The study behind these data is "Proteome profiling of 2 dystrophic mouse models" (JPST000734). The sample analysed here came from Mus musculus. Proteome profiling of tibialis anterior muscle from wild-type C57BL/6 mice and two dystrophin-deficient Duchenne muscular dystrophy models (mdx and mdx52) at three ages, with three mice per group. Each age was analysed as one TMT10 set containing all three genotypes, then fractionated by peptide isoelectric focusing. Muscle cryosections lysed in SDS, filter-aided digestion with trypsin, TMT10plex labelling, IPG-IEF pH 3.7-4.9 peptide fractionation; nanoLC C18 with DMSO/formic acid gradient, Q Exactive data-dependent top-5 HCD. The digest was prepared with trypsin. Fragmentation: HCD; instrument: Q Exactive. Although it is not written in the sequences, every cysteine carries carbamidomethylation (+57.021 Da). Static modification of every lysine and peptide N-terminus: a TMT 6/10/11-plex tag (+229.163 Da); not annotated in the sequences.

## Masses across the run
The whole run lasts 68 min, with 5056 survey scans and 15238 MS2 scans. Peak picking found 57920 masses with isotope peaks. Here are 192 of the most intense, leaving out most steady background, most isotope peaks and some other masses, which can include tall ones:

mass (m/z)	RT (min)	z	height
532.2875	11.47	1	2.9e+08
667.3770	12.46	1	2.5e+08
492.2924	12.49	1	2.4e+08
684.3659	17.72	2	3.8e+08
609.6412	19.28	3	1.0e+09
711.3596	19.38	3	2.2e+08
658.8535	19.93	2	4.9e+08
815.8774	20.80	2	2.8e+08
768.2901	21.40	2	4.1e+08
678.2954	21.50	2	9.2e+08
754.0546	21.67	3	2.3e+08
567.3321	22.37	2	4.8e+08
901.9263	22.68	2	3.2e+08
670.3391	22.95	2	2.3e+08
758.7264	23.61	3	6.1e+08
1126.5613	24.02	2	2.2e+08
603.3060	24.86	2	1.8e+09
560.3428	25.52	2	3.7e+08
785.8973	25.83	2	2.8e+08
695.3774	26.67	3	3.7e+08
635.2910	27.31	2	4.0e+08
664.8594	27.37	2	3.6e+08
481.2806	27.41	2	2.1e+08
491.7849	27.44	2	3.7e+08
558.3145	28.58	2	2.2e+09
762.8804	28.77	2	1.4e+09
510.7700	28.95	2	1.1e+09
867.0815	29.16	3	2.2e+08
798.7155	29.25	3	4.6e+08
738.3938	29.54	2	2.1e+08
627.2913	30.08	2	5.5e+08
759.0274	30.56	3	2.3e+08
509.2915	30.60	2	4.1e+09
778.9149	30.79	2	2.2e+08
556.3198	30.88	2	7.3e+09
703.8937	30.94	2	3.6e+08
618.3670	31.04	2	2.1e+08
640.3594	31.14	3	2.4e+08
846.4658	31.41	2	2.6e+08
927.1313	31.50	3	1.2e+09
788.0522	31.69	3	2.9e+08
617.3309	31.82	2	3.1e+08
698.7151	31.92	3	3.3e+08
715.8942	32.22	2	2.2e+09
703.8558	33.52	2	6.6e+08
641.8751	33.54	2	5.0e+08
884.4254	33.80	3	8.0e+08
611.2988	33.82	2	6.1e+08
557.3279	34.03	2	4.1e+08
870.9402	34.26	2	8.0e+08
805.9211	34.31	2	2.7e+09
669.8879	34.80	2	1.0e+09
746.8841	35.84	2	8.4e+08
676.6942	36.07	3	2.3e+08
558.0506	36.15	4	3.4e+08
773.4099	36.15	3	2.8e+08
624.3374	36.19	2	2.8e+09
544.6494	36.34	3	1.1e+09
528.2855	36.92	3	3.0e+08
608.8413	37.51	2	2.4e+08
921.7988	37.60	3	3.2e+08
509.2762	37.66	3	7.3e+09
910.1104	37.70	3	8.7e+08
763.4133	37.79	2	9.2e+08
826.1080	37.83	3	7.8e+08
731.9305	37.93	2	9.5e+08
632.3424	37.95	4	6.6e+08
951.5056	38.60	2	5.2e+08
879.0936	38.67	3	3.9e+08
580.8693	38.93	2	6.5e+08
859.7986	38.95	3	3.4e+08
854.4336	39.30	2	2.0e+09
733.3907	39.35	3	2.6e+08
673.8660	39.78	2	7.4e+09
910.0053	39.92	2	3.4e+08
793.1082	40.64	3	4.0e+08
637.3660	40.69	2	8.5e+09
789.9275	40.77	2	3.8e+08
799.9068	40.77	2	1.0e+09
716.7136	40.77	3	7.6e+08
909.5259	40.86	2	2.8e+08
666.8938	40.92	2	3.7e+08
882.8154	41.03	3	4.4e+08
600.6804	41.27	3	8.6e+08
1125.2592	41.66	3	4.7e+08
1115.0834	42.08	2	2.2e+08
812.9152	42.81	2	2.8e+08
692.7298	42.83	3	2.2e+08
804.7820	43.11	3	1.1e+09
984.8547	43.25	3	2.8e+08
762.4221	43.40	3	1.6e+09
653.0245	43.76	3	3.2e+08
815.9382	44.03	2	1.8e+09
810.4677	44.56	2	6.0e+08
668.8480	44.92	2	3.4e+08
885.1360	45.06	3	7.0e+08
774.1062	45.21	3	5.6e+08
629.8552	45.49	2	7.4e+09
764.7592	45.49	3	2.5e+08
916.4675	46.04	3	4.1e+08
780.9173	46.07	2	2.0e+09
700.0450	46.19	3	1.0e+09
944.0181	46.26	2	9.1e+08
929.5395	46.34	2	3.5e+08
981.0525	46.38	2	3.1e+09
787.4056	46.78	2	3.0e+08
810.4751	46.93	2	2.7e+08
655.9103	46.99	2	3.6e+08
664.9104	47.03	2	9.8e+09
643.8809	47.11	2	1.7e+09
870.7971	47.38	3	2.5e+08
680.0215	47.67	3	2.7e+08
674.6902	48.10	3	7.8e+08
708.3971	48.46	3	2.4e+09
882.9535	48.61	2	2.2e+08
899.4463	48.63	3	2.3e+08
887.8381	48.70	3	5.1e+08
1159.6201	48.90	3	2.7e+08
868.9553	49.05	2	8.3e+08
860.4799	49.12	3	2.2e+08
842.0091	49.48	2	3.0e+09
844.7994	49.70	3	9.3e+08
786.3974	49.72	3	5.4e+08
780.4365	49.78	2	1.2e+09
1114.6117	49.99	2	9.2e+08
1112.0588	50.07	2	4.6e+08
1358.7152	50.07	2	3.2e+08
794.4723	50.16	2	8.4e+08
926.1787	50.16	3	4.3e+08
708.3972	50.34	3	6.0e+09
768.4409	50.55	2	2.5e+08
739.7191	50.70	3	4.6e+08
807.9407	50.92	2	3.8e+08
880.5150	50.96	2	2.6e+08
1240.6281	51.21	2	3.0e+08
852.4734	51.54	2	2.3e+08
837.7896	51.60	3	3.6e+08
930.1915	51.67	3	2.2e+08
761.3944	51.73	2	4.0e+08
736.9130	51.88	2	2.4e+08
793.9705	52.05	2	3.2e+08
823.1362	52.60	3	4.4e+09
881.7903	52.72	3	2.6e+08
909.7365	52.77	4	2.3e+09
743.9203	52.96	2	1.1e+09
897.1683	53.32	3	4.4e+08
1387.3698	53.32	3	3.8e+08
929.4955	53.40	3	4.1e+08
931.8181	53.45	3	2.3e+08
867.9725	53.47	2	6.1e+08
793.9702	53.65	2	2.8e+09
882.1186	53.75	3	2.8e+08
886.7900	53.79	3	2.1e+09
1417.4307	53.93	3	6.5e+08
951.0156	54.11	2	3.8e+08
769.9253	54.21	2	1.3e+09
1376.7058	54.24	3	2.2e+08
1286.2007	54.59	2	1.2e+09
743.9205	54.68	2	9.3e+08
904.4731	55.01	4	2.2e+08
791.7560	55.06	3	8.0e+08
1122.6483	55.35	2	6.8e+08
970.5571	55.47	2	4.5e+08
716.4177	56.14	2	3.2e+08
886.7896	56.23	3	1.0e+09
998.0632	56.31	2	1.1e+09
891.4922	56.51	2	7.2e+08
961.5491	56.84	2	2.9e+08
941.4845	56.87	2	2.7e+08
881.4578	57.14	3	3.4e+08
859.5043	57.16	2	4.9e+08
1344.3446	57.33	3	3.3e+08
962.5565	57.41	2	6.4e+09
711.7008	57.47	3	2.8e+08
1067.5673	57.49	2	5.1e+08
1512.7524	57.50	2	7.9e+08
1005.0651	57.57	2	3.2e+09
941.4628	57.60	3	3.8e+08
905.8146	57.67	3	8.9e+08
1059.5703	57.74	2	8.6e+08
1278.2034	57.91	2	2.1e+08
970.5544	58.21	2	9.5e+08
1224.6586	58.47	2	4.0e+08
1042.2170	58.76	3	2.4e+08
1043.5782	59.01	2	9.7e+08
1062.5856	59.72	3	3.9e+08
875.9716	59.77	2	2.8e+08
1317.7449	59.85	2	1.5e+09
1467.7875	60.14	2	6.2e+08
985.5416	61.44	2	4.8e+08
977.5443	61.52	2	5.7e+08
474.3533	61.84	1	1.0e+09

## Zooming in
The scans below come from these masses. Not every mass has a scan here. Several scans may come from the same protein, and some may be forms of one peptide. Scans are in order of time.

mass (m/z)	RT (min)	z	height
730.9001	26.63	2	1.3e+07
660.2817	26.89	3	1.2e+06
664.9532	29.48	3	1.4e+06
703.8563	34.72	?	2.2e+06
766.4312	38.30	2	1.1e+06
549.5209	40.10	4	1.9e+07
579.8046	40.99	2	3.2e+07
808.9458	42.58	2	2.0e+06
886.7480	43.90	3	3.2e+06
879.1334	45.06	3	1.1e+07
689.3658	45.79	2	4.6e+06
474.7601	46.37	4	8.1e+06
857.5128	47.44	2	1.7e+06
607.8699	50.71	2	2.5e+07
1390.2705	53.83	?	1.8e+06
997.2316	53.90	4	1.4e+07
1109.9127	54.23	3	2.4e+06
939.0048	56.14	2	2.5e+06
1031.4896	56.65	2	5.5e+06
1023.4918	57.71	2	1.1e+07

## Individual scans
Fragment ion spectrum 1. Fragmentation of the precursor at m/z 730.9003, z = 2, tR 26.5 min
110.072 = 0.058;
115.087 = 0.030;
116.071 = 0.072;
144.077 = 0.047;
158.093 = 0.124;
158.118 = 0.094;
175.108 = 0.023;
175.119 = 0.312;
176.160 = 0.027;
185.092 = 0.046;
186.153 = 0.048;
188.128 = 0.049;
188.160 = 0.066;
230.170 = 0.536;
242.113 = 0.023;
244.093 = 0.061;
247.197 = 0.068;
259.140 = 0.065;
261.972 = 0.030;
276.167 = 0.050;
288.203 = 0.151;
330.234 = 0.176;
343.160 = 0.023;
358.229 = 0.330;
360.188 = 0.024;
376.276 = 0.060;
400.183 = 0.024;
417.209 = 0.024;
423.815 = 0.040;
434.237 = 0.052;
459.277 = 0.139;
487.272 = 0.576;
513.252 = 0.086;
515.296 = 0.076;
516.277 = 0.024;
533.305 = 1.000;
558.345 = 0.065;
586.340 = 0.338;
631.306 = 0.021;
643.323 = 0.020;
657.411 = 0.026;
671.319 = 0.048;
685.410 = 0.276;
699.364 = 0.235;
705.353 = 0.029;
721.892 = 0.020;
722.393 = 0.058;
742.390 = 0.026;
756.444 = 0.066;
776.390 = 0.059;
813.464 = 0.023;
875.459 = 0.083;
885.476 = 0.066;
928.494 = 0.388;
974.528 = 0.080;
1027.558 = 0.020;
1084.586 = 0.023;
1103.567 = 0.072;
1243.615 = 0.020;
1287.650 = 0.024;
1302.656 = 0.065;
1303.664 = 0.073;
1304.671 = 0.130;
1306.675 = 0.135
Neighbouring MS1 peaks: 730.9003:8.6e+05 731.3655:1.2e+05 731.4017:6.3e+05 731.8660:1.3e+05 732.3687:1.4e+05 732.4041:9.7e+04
Sequences that fit:
1) QEVVAGDVGTTR (prob. 99%)
Protein: Xin actin-binding repeat-containing protein 1 (Xirp1, O70373)
Fragment matches:
ion	m/z
y5	533.31
b2	487.27
cleaved tag	230.17
b7	928.49
b3	586.34
b1	358.23
y1	175.12
b4	685.41
a1	330.23
a2	459.28
y1-NH3	158.09
y9	875.46
y10	974.53
y5-H2O	515.30
y11	1103.57
b5	756.44
y2-NH3	259.14
a3	558.35
internal AGD	244.09
y8	776.39
parent-NH3²⁺	722.39
y4	434.24
y2	276.17
y7	705.35
a4	657.41
y5-NH3	516.28
y4-NH3	417.21
y3-NH3	360.19
b9	1084.59
b6	813.46
internal VAGD	343.16
y6-NH3	631.31
parent-H2O²⁺	721.89
b8	1027.56

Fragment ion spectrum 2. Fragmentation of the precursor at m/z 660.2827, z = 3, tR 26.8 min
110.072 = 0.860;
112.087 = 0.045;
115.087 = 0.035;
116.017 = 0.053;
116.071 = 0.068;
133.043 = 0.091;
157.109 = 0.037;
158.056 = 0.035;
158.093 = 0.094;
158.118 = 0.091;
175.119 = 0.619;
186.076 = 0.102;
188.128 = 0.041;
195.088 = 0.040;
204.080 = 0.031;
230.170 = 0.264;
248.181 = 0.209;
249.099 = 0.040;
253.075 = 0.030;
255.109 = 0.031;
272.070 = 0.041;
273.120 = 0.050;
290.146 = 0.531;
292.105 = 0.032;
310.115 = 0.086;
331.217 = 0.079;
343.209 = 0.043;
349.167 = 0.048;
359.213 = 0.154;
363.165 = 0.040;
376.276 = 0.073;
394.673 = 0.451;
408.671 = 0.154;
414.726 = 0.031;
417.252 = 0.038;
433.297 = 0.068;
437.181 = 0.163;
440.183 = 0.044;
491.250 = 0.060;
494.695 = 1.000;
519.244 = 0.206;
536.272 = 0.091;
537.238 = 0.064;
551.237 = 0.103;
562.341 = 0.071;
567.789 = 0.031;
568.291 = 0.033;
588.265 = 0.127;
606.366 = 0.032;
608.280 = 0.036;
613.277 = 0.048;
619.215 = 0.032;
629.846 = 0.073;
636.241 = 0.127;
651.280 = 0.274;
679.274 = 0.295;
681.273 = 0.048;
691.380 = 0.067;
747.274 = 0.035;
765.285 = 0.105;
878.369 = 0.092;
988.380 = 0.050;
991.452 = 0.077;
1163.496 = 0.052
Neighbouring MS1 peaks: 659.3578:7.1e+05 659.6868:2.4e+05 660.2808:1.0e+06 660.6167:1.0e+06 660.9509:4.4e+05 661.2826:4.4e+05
Sequences that fit:
1) ECCHGDLLECADDR (prob. 99%)
Protein: Albumin (Alb, P07724)
Fragment matches:
ion	m/z
b6²⁺	494.70
imm H	110.07
y1	175.12
y2	290.15
b3	679.27
a3	651.28
cleaved tag	230.17
b2	519.24
b5²⁺	437.18
b4²⁺	408.67
b1	359.21
y5	636.24
y6	765.29
b7²⁺	551.24
y1-NH3	158.09
y7	878.37
imm C(cam)	133.04
y5-NH3²⁺	310.12
a1	331.22
y8	991.45
a2	491.25
y10	1163.50
y2-NH3	273.12
b6	988.38
imm R-NH3	112.09
internal HG	195.09
y1-H2O	157.11
y6-H2O	747.27
y5-NH3	619.22

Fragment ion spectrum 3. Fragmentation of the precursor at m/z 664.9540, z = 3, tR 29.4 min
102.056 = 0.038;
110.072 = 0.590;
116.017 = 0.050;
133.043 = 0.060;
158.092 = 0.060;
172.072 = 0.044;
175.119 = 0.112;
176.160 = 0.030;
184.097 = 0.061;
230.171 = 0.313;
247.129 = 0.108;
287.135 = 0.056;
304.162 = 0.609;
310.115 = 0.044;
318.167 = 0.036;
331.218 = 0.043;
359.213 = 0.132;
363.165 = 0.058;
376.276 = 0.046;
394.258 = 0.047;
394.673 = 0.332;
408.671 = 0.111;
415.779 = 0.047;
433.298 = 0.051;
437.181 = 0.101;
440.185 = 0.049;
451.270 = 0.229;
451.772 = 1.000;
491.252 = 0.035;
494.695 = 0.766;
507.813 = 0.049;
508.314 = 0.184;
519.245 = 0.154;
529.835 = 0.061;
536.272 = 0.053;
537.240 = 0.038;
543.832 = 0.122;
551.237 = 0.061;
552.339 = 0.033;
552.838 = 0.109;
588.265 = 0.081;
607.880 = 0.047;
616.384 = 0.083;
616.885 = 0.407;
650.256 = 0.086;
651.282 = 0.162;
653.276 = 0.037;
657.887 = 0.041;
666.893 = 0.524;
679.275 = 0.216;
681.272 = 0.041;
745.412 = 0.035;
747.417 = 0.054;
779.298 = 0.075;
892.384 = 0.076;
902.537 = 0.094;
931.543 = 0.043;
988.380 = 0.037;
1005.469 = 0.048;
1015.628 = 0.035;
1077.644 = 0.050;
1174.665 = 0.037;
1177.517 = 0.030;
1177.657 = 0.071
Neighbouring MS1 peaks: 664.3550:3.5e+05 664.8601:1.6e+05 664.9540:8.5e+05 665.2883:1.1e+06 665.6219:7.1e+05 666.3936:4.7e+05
Sequences that fit: none found

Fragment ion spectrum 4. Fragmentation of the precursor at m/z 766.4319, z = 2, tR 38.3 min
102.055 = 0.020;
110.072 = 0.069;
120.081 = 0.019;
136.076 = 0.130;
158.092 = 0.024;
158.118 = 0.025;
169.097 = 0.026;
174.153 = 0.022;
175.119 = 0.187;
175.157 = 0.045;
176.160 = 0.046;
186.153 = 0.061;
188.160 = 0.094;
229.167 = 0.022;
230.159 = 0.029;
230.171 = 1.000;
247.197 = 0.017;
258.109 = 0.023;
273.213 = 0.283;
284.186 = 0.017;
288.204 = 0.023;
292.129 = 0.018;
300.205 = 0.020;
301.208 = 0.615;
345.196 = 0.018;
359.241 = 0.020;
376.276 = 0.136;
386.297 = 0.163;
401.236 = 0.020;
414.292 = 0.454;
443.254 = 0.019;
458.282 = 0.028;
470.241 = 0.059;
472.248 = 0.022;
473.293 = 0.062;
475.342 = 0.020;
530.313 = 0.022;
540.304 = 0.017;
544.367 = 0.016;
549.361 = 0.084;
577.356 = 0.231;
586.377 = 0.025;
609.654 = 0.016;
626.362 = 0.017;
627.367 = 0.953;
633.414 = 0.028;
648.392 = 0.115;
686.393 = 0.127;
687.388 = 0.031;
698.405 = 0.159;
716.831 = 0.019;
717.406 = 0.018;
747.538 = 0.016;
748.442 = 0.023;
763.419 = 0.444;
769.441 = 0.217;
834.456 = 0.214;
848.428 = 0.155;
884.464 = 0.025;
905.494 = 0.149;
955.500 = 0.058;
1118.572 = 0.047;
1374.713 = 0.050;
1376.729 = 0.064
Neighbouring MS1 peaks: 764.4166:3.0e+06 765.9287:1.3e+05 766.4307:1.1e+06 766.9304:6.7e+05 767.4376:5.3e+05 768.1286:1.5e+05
Sequences that fit:
1) ALYADAAPGD[Dehydrated]K (prob. 90%)
Protein: Isoform 2 of Sarcalumenin (Srl, Q7TQ48-1)
Fragment matches:
ion	m/z
cleaved tag	230.17
y4	627.37
b1	301.21
b2	414.29
b5	763.42
a1	273.21
b3	577.36
y6	769.44
b6	834.46
a2	386.30
y5	698.41
b7	905.49
y1	376.28
imm Y	136.08
b4	648.39
a3	549.36
y2	473.29
y8	955.50
y9	1118.57
internal AP	169.10
y7	884.46
internal ADA	258.11
y3	530.31

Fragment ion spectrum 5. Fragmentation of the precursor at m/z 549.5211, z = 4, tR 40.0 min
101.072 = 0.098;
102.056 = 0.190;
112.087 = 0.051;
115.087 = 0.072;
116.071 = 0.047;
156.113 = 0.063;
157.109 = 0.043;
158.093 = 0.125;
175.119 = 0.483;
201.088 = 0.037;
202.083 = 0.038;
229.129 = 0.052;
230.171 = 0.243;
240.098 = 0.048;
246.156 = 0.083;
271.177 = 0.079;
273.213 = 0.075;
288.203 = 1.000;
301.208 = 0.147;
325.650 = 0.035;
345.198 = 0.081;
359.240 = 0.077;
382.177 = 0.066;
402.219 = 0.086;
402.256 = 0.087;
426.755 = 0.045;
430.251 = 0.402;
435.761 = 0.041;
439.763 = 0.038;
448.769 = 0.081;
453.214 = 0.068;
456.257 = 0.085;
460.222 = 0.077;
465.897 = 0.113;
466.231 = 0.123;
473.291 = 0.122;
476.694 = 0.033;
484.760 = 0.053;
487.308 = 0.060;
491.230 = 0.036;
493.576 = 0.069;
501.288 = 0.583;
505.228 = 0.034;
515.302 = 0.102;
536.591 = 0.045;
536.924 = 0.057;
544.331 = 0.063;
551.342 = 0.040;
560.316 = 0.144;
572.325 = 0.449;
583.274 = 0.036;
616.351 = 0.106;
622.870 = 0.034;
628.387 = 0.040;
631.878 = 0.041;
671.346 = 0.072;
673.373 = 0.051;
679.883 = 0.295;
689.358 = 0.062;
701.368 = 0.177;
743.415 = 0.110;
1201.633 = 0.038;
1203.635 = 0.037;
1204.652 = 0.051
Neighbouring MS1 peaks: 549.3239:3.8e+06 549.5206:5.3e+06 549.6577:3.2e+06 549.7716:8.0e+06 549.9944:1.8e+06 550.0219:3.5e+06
Sequences that fit: unassigned

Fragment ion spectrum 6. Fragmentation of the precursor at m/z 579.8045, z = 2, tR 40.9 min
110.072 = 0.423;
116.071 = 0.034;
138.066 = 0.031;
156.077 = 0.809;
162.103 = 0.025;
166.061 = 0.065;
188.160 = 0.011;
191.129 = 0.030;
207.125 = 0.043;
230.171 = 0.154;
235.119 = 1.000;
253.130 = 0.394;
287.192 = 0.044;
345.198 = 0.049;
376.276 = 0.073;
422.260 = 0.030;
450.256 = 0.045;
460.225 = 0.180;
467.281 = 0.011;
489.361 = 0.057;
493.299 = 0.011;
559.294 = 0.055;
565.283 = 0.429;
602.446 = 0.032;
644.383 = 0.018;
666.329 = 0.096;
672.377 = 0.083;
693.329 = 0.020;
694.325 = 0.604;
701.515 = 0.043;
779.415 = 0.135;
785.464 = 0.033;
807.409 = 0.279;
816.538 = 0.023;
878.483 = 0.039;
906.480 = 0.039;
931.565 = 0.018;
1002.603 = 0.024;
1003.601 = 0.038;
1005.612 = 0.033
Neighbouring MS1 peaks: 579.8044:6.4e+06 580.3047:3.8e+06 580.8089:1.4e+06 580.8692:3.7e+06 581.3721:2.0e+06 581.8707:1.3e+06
Sequences that fit:
1) GYDELVPH (prob. 99%)
Protein: Glycogen debranching enzyme (Agl, F8VPN4)
Fragment matches:
ion	m/z
y2-H2O	235.12
y1	156.08
b4	694.33
b3	565.28
imm H	110.07
y2	253.13
b5	807.41
cleaved tag	230.17
a5	779.42
a4	666.33
b2	450.26
b1	287.19
a6	878.48
b6	906.48
y1-H2O	138.07
a2	422.26

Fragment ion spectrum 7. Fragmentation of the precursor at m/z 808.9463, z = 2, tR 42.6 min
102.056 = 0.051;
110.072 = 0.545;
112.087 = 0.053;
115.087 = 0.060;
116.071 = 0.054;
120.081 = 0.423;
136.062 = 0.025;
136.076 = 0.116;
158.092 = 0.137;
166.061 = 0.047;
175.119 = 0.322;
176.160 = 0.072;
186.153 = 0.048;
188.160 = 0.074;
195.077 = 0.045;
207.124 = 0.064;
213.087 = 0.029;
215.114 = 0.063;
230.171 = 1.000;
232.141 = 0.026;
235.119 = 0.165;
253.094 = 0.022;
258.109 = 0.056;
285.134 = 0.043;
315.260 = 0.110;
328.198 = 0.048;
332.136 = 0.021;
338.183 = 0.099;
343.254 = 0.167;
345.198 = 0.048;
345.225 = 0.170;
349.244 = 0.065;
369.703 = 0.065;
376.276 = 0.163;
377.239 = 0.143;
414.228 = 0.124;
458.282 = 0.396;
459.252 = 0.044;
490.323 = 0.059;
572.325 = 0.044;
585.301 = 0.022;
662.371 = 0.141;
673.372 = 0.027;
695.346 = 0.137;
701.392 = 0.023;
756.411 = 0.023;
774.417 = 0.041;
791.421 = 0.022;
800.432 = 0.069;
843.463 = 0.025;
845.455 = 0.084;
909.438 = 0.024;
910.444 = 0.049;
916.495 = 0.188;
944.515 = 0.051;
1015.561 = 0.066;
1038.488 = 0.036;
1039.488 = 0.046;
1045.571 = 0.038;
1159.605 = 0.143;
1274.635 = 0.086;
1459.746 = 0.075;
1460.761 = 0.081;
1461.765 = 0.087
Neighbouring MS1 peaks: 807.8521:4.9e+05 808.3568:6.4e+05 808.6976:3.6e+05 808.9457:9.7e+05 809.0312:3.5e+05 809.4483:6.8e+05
Sequences that fit:
1) LDNTTAAVQELGR (prob. 99%)
Protein: Early endosome antigen 1 (Eea1, Q8BL66)
Fragment matches:
ion	m/z
cleaved tag	230.17
b2	458.28
y1	175.12
b7	916.50
y3	345.23
b1	343.25
y11	1159.61
y1-NH3	158.09
a1	315.26
y12	1274.64
b6	845.46
parent-NH3²⁺	800.43
b8	1015.56
y2-NH3	215.11
imm R-NH3	112.09
y9	944.52
imm E	102.06
y3-NH3	328.20
b3	572.33
b5	774.42
y10	1045.57
b4	673.37
y2	232.14
y8	843.46
b5-H2O	756.41
y6	701.39
y5-NH3	585.30

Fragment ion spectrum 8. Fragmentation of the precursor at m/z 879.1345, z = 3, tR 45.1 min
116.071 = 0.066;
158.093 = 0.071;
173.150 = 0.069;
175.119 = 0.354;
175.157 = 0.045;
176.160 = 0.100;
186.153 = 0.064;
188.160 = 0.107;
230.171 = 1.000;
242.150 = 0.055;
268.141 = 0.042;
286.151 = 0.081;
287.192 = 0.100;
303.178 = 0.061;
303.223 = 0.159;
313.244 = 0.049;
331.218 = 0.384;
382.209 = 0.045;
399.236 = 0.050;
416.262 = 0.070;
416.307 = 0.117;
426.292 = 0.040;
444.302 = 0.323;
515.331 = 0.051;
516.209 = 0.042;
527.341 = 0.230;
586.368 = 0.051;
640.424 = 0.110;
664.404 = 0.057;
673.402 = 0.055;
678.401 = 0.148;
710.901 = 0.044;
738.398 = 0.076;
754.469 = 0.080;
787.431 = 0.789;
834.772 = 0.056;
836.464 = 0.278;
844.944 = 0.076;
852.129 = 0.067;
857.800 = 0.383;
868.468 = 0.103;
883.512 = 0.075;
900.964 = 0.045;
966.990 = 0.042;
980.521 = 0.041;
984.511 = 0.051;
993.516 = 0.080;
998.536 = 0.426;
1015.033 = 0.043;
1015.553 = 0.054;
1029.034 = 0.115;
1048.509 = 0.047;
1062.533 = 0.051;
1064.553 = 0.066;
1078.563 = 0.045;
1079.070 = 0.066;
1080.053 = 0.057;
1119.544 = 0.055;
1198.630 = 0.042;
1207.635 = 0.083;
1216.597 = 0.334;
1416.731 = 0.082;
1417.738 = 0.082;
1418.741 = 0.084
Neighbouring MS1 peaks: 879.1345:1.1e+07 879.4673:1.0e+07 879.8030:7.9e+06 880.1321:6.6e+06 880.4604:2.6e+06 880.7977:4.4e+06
Sequences that fit:
1) TLM[Oxidation]LNEDKPAD[Dehydrated]DYSAVLQR (prob. 45%)
2) TLM[Oxidation]LNEDKPADD[Dehydrated]YSAVLQR (prob. 45%)
Same sequence; the site is what is uncertain.
Protein: Isoform 2 of Sarcalumenin (Srl, Q7TQ48-1) (or a close relative)
Fragment matches (first sequence):
ion	m/z
cleaved tag	230.17
y12²⁺	787.43
b7-CH4SO	998.54
b1	331.22
parent-CH4SO³⁺	857.80
y1	175.12
y11	1216.60
b2	444.30
y7	836.46
b3-CH4SO	527.34
a1	303.22
a2	416.31
b4-CH4SO	640.42
y2-NH3	286.15
b5-CH4SO	754.47
y13²⁺	844.94
b6-CH4SO	883.51
y1-NH3	158.09
y3	416.26
y2	303.18
y10	1119.54
internal LQ	242.15
y6	673.40
y4	515.33
y5	586.37
b7	1062.53
y3-NH3	399.24
y9	1048.51
b2-H2O	426.29

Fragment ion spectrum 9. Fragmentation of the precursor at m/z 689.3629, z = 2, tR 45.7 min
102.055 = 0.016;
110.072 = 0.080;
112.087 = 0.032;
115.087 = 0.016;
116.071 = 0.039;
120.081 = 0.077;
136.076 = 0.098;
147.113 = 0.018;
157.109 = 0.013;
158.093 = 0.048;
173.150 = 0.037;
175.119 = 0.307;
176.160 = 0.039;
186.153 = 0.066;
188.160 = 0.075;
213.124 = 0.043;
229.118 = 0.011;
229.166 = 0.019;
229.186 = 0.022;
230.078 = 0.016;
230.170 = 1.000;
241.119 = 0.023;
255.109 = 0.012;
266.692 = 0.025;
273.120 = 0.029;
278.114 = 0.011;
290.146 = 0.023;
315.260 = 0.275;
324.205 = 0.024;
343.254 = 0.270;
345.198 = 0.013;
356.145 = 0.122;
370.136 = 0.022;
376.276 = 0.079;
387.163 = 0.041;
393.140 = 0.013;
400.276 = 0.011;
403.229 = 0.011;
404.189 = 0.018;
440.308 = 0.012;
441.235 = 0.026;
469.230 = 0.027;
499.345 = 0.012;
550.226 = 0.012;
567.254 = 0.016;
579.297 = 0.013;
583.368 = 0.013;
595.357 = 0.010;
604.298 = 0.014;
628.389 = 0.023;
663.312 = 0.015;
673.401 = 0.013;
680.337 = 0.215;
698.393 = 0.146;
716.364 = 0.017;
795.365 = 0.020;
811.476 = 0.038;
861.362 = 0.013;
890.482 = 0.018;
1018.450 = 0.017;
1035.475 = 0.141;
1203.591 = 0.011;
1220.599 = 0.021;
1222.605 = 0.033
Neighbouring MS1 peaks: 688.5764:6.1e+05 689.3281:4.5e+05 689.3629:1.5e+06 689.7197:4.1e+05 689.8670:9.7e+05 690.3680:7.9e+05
Sequences that fit:
1) LPE[Methyl]DLYNDR (prob. 90%)
Protein: Cytochrome b-c1 complex subunit 7 (Uqcrb, Q9D855)
Fragment matches:
ion	m/z
cleaved tag	230.17
y1	175.12
a1	315.26
b1	343.25
y5	680.34
b4	698.39
y8	1035.48
internal PE[Methyl]D	356.15
imm Y	136.08
y1-NH3	158.09
internal PE[Methyl]-CO	213.12
y3-NH3	387.16
b5	811.48
imm R-NH3	112.09
y2-NH3	273.12
internal PE[Methyl]DL	469.23
y2	290.15
internal PE[Methyl]	241.12
y6	795.37
y3	404.19
y8-NH3	1018.45
y4	567.25
internal ND	230.08
y5-NH3	663.31
internal YND	393.14
y1-H2O	157.11
b3	583.37
y4-NH3	550.23
b2	440.31
internal YN	278.11
internal DL	229.12

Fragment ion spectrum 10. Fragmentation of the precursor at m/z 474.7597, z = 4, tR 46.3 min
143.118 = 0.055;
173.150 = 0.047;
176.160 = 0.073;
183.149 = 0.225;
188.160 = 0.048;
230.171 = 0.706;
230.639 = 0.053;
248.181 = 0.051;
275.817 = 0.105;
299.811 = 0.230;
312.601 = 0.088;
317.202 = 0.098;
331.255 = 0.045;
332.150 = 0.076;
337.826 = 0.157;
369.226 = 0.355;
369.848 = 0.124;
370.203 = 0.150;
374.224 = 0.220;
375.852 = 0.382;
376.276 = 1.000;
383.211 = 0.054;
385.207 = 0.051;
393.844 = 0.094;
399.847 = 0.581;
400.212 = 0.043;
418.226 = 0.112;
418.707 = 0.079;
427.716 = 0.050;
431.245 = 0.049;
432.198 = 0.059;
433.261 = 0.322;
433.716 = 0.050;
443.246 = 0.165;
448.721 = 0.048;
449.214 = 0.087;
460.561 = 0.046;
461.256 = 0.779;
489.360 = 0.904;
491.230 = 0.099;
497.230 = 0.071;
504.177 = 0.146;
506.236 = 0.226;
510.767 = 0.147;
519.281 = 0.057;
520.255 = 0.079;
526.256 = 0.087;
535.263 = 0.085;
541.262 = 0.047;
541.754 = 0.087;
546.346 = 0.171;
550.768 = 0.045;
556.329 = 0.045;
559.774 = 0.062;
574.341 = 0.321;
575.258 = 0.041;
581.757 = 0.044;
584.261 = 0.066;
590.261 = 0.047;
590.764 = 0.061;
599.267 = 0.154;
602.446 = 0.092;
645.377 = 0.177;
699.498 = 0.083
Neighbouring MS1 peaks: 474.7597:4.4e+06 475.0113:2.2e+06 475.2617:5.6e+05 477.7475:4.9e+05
Sequences that fit:
1) SGSLAVDNADPILK, carrying a calcium ion in place of two protons (+37.947 Da) at an undetermined site (prob. 90%)
Protein: Glycogen debranching enzyme (Agl, F8VPN4)
Fragment matches:
ion	m/z
y1	376.28
y2	489.36
b3	461.26
cleaved tag	230.17
a3	433.26
b4	574.34
b2	374.22
b5	645.38
a4	546.35
b3-H2O	443.25
b1	317.20
y3	602.45
y4	699.50
b4-H2O	556.33

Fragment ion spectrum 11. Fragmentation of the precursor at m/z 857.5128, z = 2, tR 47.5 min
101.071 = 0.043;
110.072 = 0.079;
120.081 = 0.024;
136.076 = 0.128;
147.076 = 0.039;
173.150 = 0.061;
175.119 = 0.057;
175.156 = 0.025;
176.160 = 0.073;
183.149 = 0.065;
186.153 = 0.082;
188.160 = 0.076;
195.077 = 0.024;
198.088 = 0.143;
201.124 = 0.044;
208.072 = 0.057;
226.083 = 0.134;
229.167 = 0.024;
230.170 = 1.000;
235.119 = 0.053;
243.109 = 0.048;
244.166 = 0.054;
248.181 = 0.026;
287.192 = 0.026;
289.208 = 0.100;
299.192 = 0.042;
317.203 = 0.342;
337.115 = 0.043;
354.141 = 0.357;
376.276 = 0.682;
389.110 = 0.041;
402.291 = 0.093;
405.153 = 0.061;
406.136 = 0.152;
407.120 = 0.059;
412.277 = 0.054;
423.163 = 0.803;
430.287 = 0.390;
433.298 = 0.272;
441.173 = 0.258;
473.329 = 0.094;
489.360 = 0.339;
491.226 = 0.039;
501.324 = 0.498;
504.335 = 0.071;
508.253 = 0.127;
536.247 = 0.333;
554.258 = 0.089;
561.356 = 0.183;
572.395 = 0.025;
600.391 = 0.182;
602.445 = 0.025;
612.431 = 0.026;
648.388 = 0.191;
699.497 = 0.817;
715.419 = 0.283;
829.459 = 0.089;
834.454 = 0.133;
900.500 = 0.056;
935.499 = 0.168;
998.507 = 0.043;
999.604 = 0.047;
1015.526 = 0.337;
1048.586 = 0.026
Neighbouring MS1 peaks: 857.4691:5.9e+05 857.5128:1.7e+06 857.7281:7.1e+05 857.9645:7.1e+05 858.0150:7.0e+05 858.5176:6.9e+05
Against scan 10, this peptide measures about 182.00 Da lighter. Recurring here: that scan's b1, y1, y2, y3 and y4.
Sequences that fit:
1) SLAVDNADPILK (prob. 99%)
Protein: Glycogen debranching enzyme (Agl, F8VPN4)
Fragment matches:
ion	m/z
cleaved tag	230.17
y4	699.50
y1	376.28
b3	501.32
b2	430.29
b1	317.20
y2	489.36
b8	1015.53
b5	715.42
b4	600.39
a1	289.21
a3	473.33
a2	402.29
b6	829.46
b7	900.50
b2-H2O	412.28
y7	999.60
b8-NH3	998.51
y3	602.45
a4	572.40

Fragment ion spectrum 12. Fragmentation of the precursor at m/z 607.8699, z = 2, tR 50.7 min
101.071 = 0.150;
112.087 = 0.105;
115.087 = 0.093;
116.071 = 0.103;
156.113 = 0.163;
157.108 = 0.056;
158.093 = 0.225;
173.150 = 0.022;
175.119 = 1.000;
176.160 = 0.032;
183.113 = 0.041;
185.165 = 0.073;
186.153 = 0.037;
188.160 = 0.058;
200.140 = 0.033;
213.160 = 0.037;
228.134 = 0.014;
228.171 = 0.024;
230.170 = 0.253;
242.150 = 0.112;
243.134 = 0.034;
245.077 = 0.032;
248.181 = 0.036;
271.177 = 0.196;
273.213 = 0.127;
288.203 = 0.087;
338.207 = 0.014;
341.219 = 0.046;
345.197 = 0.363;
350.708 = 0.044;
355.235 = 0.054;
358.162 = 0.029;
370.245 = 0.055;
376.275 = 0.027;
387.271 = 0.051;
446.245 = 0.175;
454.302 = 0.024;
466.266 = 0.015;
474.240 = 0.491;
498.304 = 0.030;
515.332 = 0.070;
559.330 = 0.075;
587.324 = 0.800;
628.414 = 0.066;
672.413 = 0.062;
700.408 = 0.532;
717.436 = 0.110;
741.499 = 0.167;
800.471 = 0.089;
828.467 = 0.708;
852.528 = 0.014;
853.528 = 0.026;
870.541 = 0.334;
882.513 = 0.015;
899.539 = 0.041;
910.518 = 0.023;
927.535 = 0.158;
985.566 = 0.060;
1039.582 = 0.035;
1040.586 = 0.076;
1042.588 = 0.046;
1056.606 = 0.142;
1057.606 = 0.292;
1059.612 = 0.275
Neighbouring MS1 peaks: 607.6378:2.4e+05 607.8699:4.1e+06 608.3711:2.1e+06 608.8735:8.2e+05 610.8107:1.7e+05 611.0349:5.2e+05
Sequences that fit:
1) DELLQVLR (prob. 99%)
Protein: Calcineurin B homologous protein 1 (Chp1, P61022)
Fragment matches:
ion	m/z
y1	175.12
b3	587.32
b5	828.47
b4	700.41
b2	474.24
b1	345.20
y7	870.54
cleaved tag	230.17
y1-NH3	158.09
y2-NH3	271.18
a2	446.25
y6	741.50
b6	927.54
imm Q	101.07
internal LQ	242.15
imm R-NH3	112.09
a5	800.47
y2	288.20
a3	559.33
internal VL-CO	185.17
y4	515.33
y5	628.41
a4	672.41
y1-H2O	157.11
y3-NH3	370.25
internal LLQ	355.24
y3	387.27
internal LQV	341.22
a6	899.54
internal VL	213.16
internal EL	243.13
internal QV-CO	200.14
y4-NH3	498.30
internal LLQV	454.30
y7-H2O	852.53
internal QV	228.13

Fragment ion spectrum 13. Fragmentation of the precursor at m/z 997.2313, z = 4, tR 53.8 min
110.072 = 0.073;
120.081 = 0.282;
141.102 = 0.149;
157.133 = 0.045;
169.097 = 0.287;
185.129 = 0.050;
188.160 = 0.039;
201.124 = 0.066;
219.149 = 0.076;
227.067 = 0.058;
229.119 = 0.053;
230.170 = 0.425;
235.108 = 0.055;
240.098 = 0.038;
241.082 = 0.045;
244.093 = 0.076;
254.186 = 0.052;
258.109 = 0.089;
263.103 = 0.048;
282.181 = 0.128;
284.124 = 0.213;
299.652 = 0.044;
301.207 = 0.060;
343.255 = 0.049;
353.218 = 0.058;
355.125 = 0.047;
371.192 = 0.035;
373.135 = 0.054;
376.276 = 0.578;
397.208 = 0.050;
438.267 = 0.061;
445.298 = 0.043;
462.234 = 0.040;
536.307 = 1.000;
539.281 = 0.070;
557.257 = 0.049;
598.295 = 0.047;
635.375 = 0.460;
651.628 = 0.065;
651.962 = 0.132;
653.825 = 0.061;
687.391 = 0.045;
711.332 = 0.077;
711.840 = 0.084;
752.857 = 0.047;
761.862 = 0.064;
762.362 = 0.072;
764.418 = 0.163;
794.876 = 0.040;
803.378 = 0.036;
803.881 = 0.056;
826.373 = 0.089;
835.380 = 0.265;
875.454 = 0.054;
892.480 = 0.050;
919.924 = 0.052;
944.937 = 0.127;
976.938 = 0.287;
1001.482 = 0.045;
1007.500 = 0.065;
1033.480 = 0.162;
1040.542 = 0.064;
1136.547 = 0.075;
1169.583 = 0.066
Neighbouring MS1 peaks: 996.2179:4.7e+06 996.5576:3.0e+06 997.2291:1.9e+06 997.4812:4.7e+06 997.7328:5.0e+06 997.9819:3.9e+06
Sequences that fit:
1) AHCLSE[Methyl]VEHDTM[Oxidation]PADLPAIAADFVEDQEVCK (prob. 80%)
2) AHCLSEVE[Methyl]HDTM[Oxidation]PADLPAIAADFVEDQEVCK (prob. 5%)
3) another sequence or form (prob. 15%)
Same sequence; the site is what is uncertain.
Protein: Albumin (Alb, P07724)
Fragment matches (first sequence):
ion	m/z
y2	536.31
y1	376.28
y3	635.38
cleaved tag	230.17
internal PA	169.10
b15²⁺	976.94
imm F	120.08
b12²⁺	835.38
internal PAD	284.12
y4	764.42
b16²⁺	1033.48
internal PA-CO	141.10
b15³⁺ iso1	651.96
internal LPA	282.18
internal QE	258.11
b12-H2O²⁺	826.37
b10²⁺ iso1	711.84
b10²⁺	711.33
internal DQ	244.09
y7	1136.55
imm H	110.07
b11²⁺ iso1	762.36
internal PAIAAD	539.28
internal LS	201.12
b8	1169.58
y6	1007.50
b15³⁺	651.63
b7	1040.54
b11²⁺	761.86
b2	438.27
b9²⁺	653.83
b1	301.21
internal PAIA	353.22
internal DF-CO	235.11
internal EDQ	373.14
y5-NH3	875.45
internal VE	229.12
internal AI	185.13
internal PADL	397.21
y5	892.48
b12³⁺	557.26
internal DF	263.10
b11-H2O²⁺	752.86
b3	598.30
internal EDQ-H2O	355.13
internal AI-CO	157.13
b3²⁺	299.65
b6-H2O²⁺	462.23
internal QE-H2O	240.10
internal IAAD	371.19

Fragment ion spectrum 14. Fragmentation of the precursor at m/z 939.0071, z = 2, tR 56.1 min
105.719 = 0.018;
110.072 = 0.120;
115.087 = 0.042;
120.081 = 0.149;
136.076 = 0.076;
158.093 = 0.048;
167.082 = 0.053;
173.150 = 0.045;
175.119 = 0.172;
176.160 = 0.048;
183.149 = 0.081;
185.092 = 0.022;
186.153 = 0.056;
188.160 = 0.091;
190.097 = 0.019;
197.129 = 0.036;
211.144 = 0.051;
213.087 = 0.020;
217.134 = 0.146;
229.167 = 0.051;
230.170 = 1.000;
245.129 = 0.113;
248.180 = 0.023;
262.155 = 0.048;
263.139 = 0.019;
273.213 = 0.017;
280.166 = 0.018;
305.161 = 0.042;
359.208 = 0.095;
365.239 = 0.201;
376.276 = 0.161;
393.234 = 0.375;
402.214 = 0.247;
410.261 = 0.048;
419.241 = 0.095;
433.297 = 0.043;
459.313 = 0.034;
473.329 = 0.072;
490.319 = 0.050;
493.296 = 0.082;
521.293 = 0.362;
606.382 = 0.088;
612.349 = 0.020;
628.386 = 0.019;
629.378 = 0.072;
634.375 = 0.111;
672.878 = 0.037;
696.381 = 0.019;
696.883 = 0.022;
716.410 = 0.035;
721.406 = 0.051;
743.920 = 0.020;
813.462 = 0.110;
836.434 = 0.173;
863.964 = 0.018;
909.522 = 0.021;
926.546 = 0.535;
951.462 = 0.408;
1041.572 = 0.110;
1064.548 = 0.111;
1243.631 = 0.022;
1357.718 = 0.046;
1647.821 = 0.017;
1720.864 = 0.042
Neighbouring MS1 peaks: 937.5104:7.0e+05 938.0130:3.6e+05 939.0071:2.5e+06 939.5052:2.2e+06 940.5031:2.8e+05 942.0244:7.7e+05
Sequences that fit:
1) YQLSDDLPSPLPFR (prob. 99%)
Protein: AP-4 complex subunit mu-1 (Ap4m1, Q9JKC7)
Fragment matches:
ion	m/z
cleaved tag	230.17
y8	926.55
b6	951.46
b1	393.23
b2	521.29
y3-NH3	402.21
a1	365.24
b5	836.43
y1	175.12
imm F	120.08
internal PF-CO	217.13
internal PF	245.13
b3	634.38
b7	1064.55
y9	1041.57
y7	813.46
y3	419.24
a3	606.38
a2	493.30
internal LP-CO	183.15
imm Y	136.08
y5	629.38
internal PS-H2O	167.08
internal LP	211.14
b4	721.41
y1-NH3	158.09
y2-NH3	305.16
y6	716.41
y11	1243.63
internal PS	185.09
y8-NH3	909.52
y5-NH3	612.35

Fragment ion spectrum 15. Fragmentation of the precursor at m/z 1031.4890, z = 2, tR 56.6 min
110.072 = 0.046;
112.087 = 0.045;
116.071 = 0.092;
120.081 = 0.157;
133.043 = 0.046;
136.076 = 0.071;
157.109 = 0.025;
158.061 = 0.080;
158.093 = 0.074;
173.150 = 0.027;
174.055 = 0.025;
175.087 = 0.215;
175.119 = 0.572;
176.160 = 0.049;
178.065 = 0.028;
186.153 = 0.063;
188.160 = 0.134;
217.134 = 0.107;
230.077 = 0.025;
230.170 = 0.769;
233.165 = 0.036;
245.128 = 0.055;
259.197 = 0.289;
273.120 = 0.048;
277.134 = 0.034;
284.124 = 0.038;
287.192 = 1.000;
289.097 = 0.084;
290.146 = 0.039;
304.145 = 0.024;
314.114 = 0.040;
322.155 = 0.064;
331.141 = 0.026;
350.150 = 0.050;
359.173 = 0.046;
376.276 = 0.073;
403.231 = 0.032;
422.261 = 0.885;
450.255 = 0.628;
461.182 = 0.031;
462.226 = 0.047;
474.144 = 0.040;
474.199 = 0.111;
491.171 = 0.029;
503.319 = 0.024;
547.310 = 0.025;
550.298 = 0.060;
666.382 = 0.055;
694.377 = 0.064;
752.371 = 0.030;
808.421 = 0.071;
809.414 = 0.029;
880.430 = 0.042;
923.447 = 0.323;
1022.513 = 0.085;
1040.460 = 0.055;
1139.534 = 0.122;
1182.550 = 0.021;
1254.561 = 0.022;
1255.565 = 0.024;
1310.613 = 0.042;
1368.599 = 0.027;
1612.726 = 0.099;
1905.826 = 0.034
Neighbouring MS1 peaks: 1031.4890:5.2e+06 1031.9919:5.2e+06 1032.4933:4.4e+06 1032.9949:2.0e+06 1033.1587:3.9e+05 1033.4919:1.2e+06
Sequences that fit:
1) GYPFNDVCQW[Oxidation]FIDR (prob. 90%)
Protein: Isoform 2 of Sarcalumenin (Srl, Q7TQ48-1) (or a close relative)
Fragment matches:
ion	m/z
b1	287.19
a2	422.26
cleaved tag	230.17
b2	450.26
y1	175.12
b6	923.45
a1	259.20
imm F	120.08
y8	1139.53
internal PFND	474.20
internal PF-CO	217.13
y12	1612.73
b7	1022.51
internal CQ	289.10
y1-NH3	158.09
b5	808.42
imm Y	136.08
b4	694.38
internal W[Oxidation]F-CO	322.16
y4	550.30
internal PF	245.13
a4	666.38
y7	1040.46
internal W[Oxidation]F	350.15
y2-NH3	273.12
imm C(cam)	133.04
internal PFN	359.17
imm R-NH3	112.09
b9	1310.61
y6	880.43
y2	290.15
y3	403.23
y5	752.37
internal CQW[Oxidation]	491.17
y10	1368.60
internal QW[Oxidation]	331.14
internal ND	230.08
y1-H2O	157.11
b3	547.31
y9 iso1	1255.57
y9	1254.56
b8	1182.55

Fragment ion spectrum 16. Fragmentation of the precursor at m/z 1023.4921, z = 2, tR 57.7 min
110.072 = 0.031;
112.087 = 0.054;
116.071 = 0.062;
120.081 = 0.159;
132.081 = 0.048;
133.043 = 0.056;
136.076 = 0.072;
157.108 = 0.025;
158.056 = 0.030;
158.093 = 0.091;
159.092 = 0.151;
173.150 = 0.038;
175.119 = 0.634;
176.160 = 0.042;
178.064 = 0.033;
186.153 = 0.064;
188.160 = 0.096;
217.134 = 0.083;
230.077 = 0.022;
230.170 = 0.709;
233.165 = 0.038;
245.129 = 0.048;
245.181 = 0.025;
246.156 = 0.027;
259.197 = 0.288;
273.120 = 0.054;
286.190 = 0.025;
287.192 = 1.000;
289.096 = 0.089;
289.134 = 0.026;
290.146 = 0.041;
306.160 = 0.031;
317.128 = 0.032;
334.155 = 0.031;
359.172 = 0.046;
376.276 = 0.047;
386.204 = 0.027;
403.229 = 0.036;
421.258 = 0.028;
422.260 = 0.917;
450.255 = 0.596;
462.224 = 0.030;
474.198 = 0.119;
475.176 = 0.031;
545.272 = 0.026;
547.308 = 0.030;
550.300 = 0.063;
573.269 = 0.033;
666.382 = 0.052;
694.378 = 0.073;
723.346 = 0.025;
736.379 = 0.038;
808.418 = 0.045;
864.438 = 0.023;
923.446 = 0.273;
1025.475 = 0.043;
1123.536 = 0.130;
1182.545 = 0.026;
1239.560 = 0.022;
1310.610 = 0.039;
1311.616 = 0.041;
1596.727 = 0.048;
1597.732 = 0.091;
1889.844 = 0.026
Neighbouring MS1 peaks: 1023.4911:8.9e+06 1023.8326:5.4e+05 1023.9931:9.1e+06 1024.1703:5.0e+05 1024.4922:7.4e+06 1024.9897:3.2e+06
Relative to scan 15, this peptide measures about 15.99 Da lighter. Recurring here: scan 15's b5, b6, b8, b9, y1, y2, y3 and y4. Shifted by that mass: that scan's y5 to 736.38, y6 to 864.44, y8 to 1123.54, y12 to 1596.73.
Sequences that fit:
1) GYPFNDVCQWFIDR (prob. 99%)
Protein: Isoform 2 of Sarcalumenin (Srl, Q7TQ48-1) (or a close relative)
Fragment matches:
ion	m/z
b1	287.19
a2	422.26
cleaved tag	230.17
y1	175.12
b2	450.26
a1	259.20
b6	923.45
imm F	120.08
imm W	159.09
y8	1123.54
internal PFND	474.20
y12 iso1	1597.73
y1-NH3	158.09
internal CQ	289.10
internal PF-CO	217.13
b4	694.38
imm Y	136.08
y4	550.30
imm C(cam)	133.04
imm R-NH3	112.09
y2-NH3	273.12
a4	666.38
internal PF	245.13
y12	1596.73
internal PFN	359.17
b5	808.42
y2	290.15
b9 iso1	1311.62
b9	1310.61
y5	736.38
y3	403.23
internal PFNDV	573.27
internal CQW	475.18
internal WF-CO	306.16
internal WF	334.16
b3	547.31
y3-NH3	386.20
b8	1182.55
y1-H2O	157.11
y6	864.44
internal ND	230.08

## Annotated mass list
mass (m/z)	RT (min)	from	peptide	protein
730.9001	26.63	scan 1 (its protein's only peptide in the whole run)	QEVVAGDVGTTR	Xirp1 (rests on one peptide)
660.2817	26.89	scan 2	ECCHGDLLECADDR	Alb
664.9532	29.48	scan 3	not assigned	-
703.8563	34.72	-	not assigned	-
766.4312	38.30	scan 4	ALYADAAPGD[Dehydrated]K	Srl
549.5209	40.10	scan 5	not assigned	-
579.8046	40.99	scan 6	GYDELVPH	Agl
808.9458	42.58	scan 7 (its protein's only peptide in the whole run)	LDNTTAAVQELGR	Eea1 (rests on one peptide)
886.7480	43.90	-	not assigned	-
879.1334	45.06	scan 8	TLM[Oxidation]LNEDKPAD[Dehydrated]DYSAVLQR (site uncertain)	Srl (or a close relative)
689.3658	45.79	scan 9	LPE[Methyl]DLYNDR	Uqcrb
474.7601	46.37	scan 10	SGSLAVDNADPILK, carrying a calcium ion in place of two protons (+37.947 Da) at an undetermined site	Agl
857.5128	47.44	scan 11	SLAVDNADPILK	Agl
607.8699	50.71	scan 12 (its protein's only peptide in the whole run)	DELLQVLR	Chp1 (rests on one peptide)
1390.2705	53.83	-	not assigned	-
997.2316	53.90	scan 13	AHCLSE[Methyl]VEHDTM[Oxidation]PADLPAIAADFVEDQEVCK (site uncertain)	Alb
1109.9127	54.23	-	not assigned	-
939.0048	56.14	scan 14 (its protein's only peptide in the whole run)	YQLSDDLPSPLPFR	Ap4m1 (rests on one peptide)
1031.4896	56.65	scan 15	GYPFNDVCQW[Oxidation]FIDR	Srl (or a close relative)
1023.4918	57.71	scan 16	GYPFNDVCQWFIDR	Srl (or a close relative)

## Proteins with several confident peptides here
- Scans 2 and 13: 2 peptides of Albumin (Alb, P07724). These scans cover residues 268-281 and 311-341 of its 608 residues.
- Scans 4, 8, 15 and 16: 3 peptides of Isoform 2 of Sarcalumenin (Srl, Q7TQ48-1). These scans cover residues 54-64, 478-496 and 641-654 of its 910 residues. 2 of the peptides could also come from a close relative.
- Scans 6, 10 and 11: 3 peptides of Glycogen debranching enzyme (Agl, F8VPN4). These scans cover residues 659-666 and 876-889 of its 1532 residues.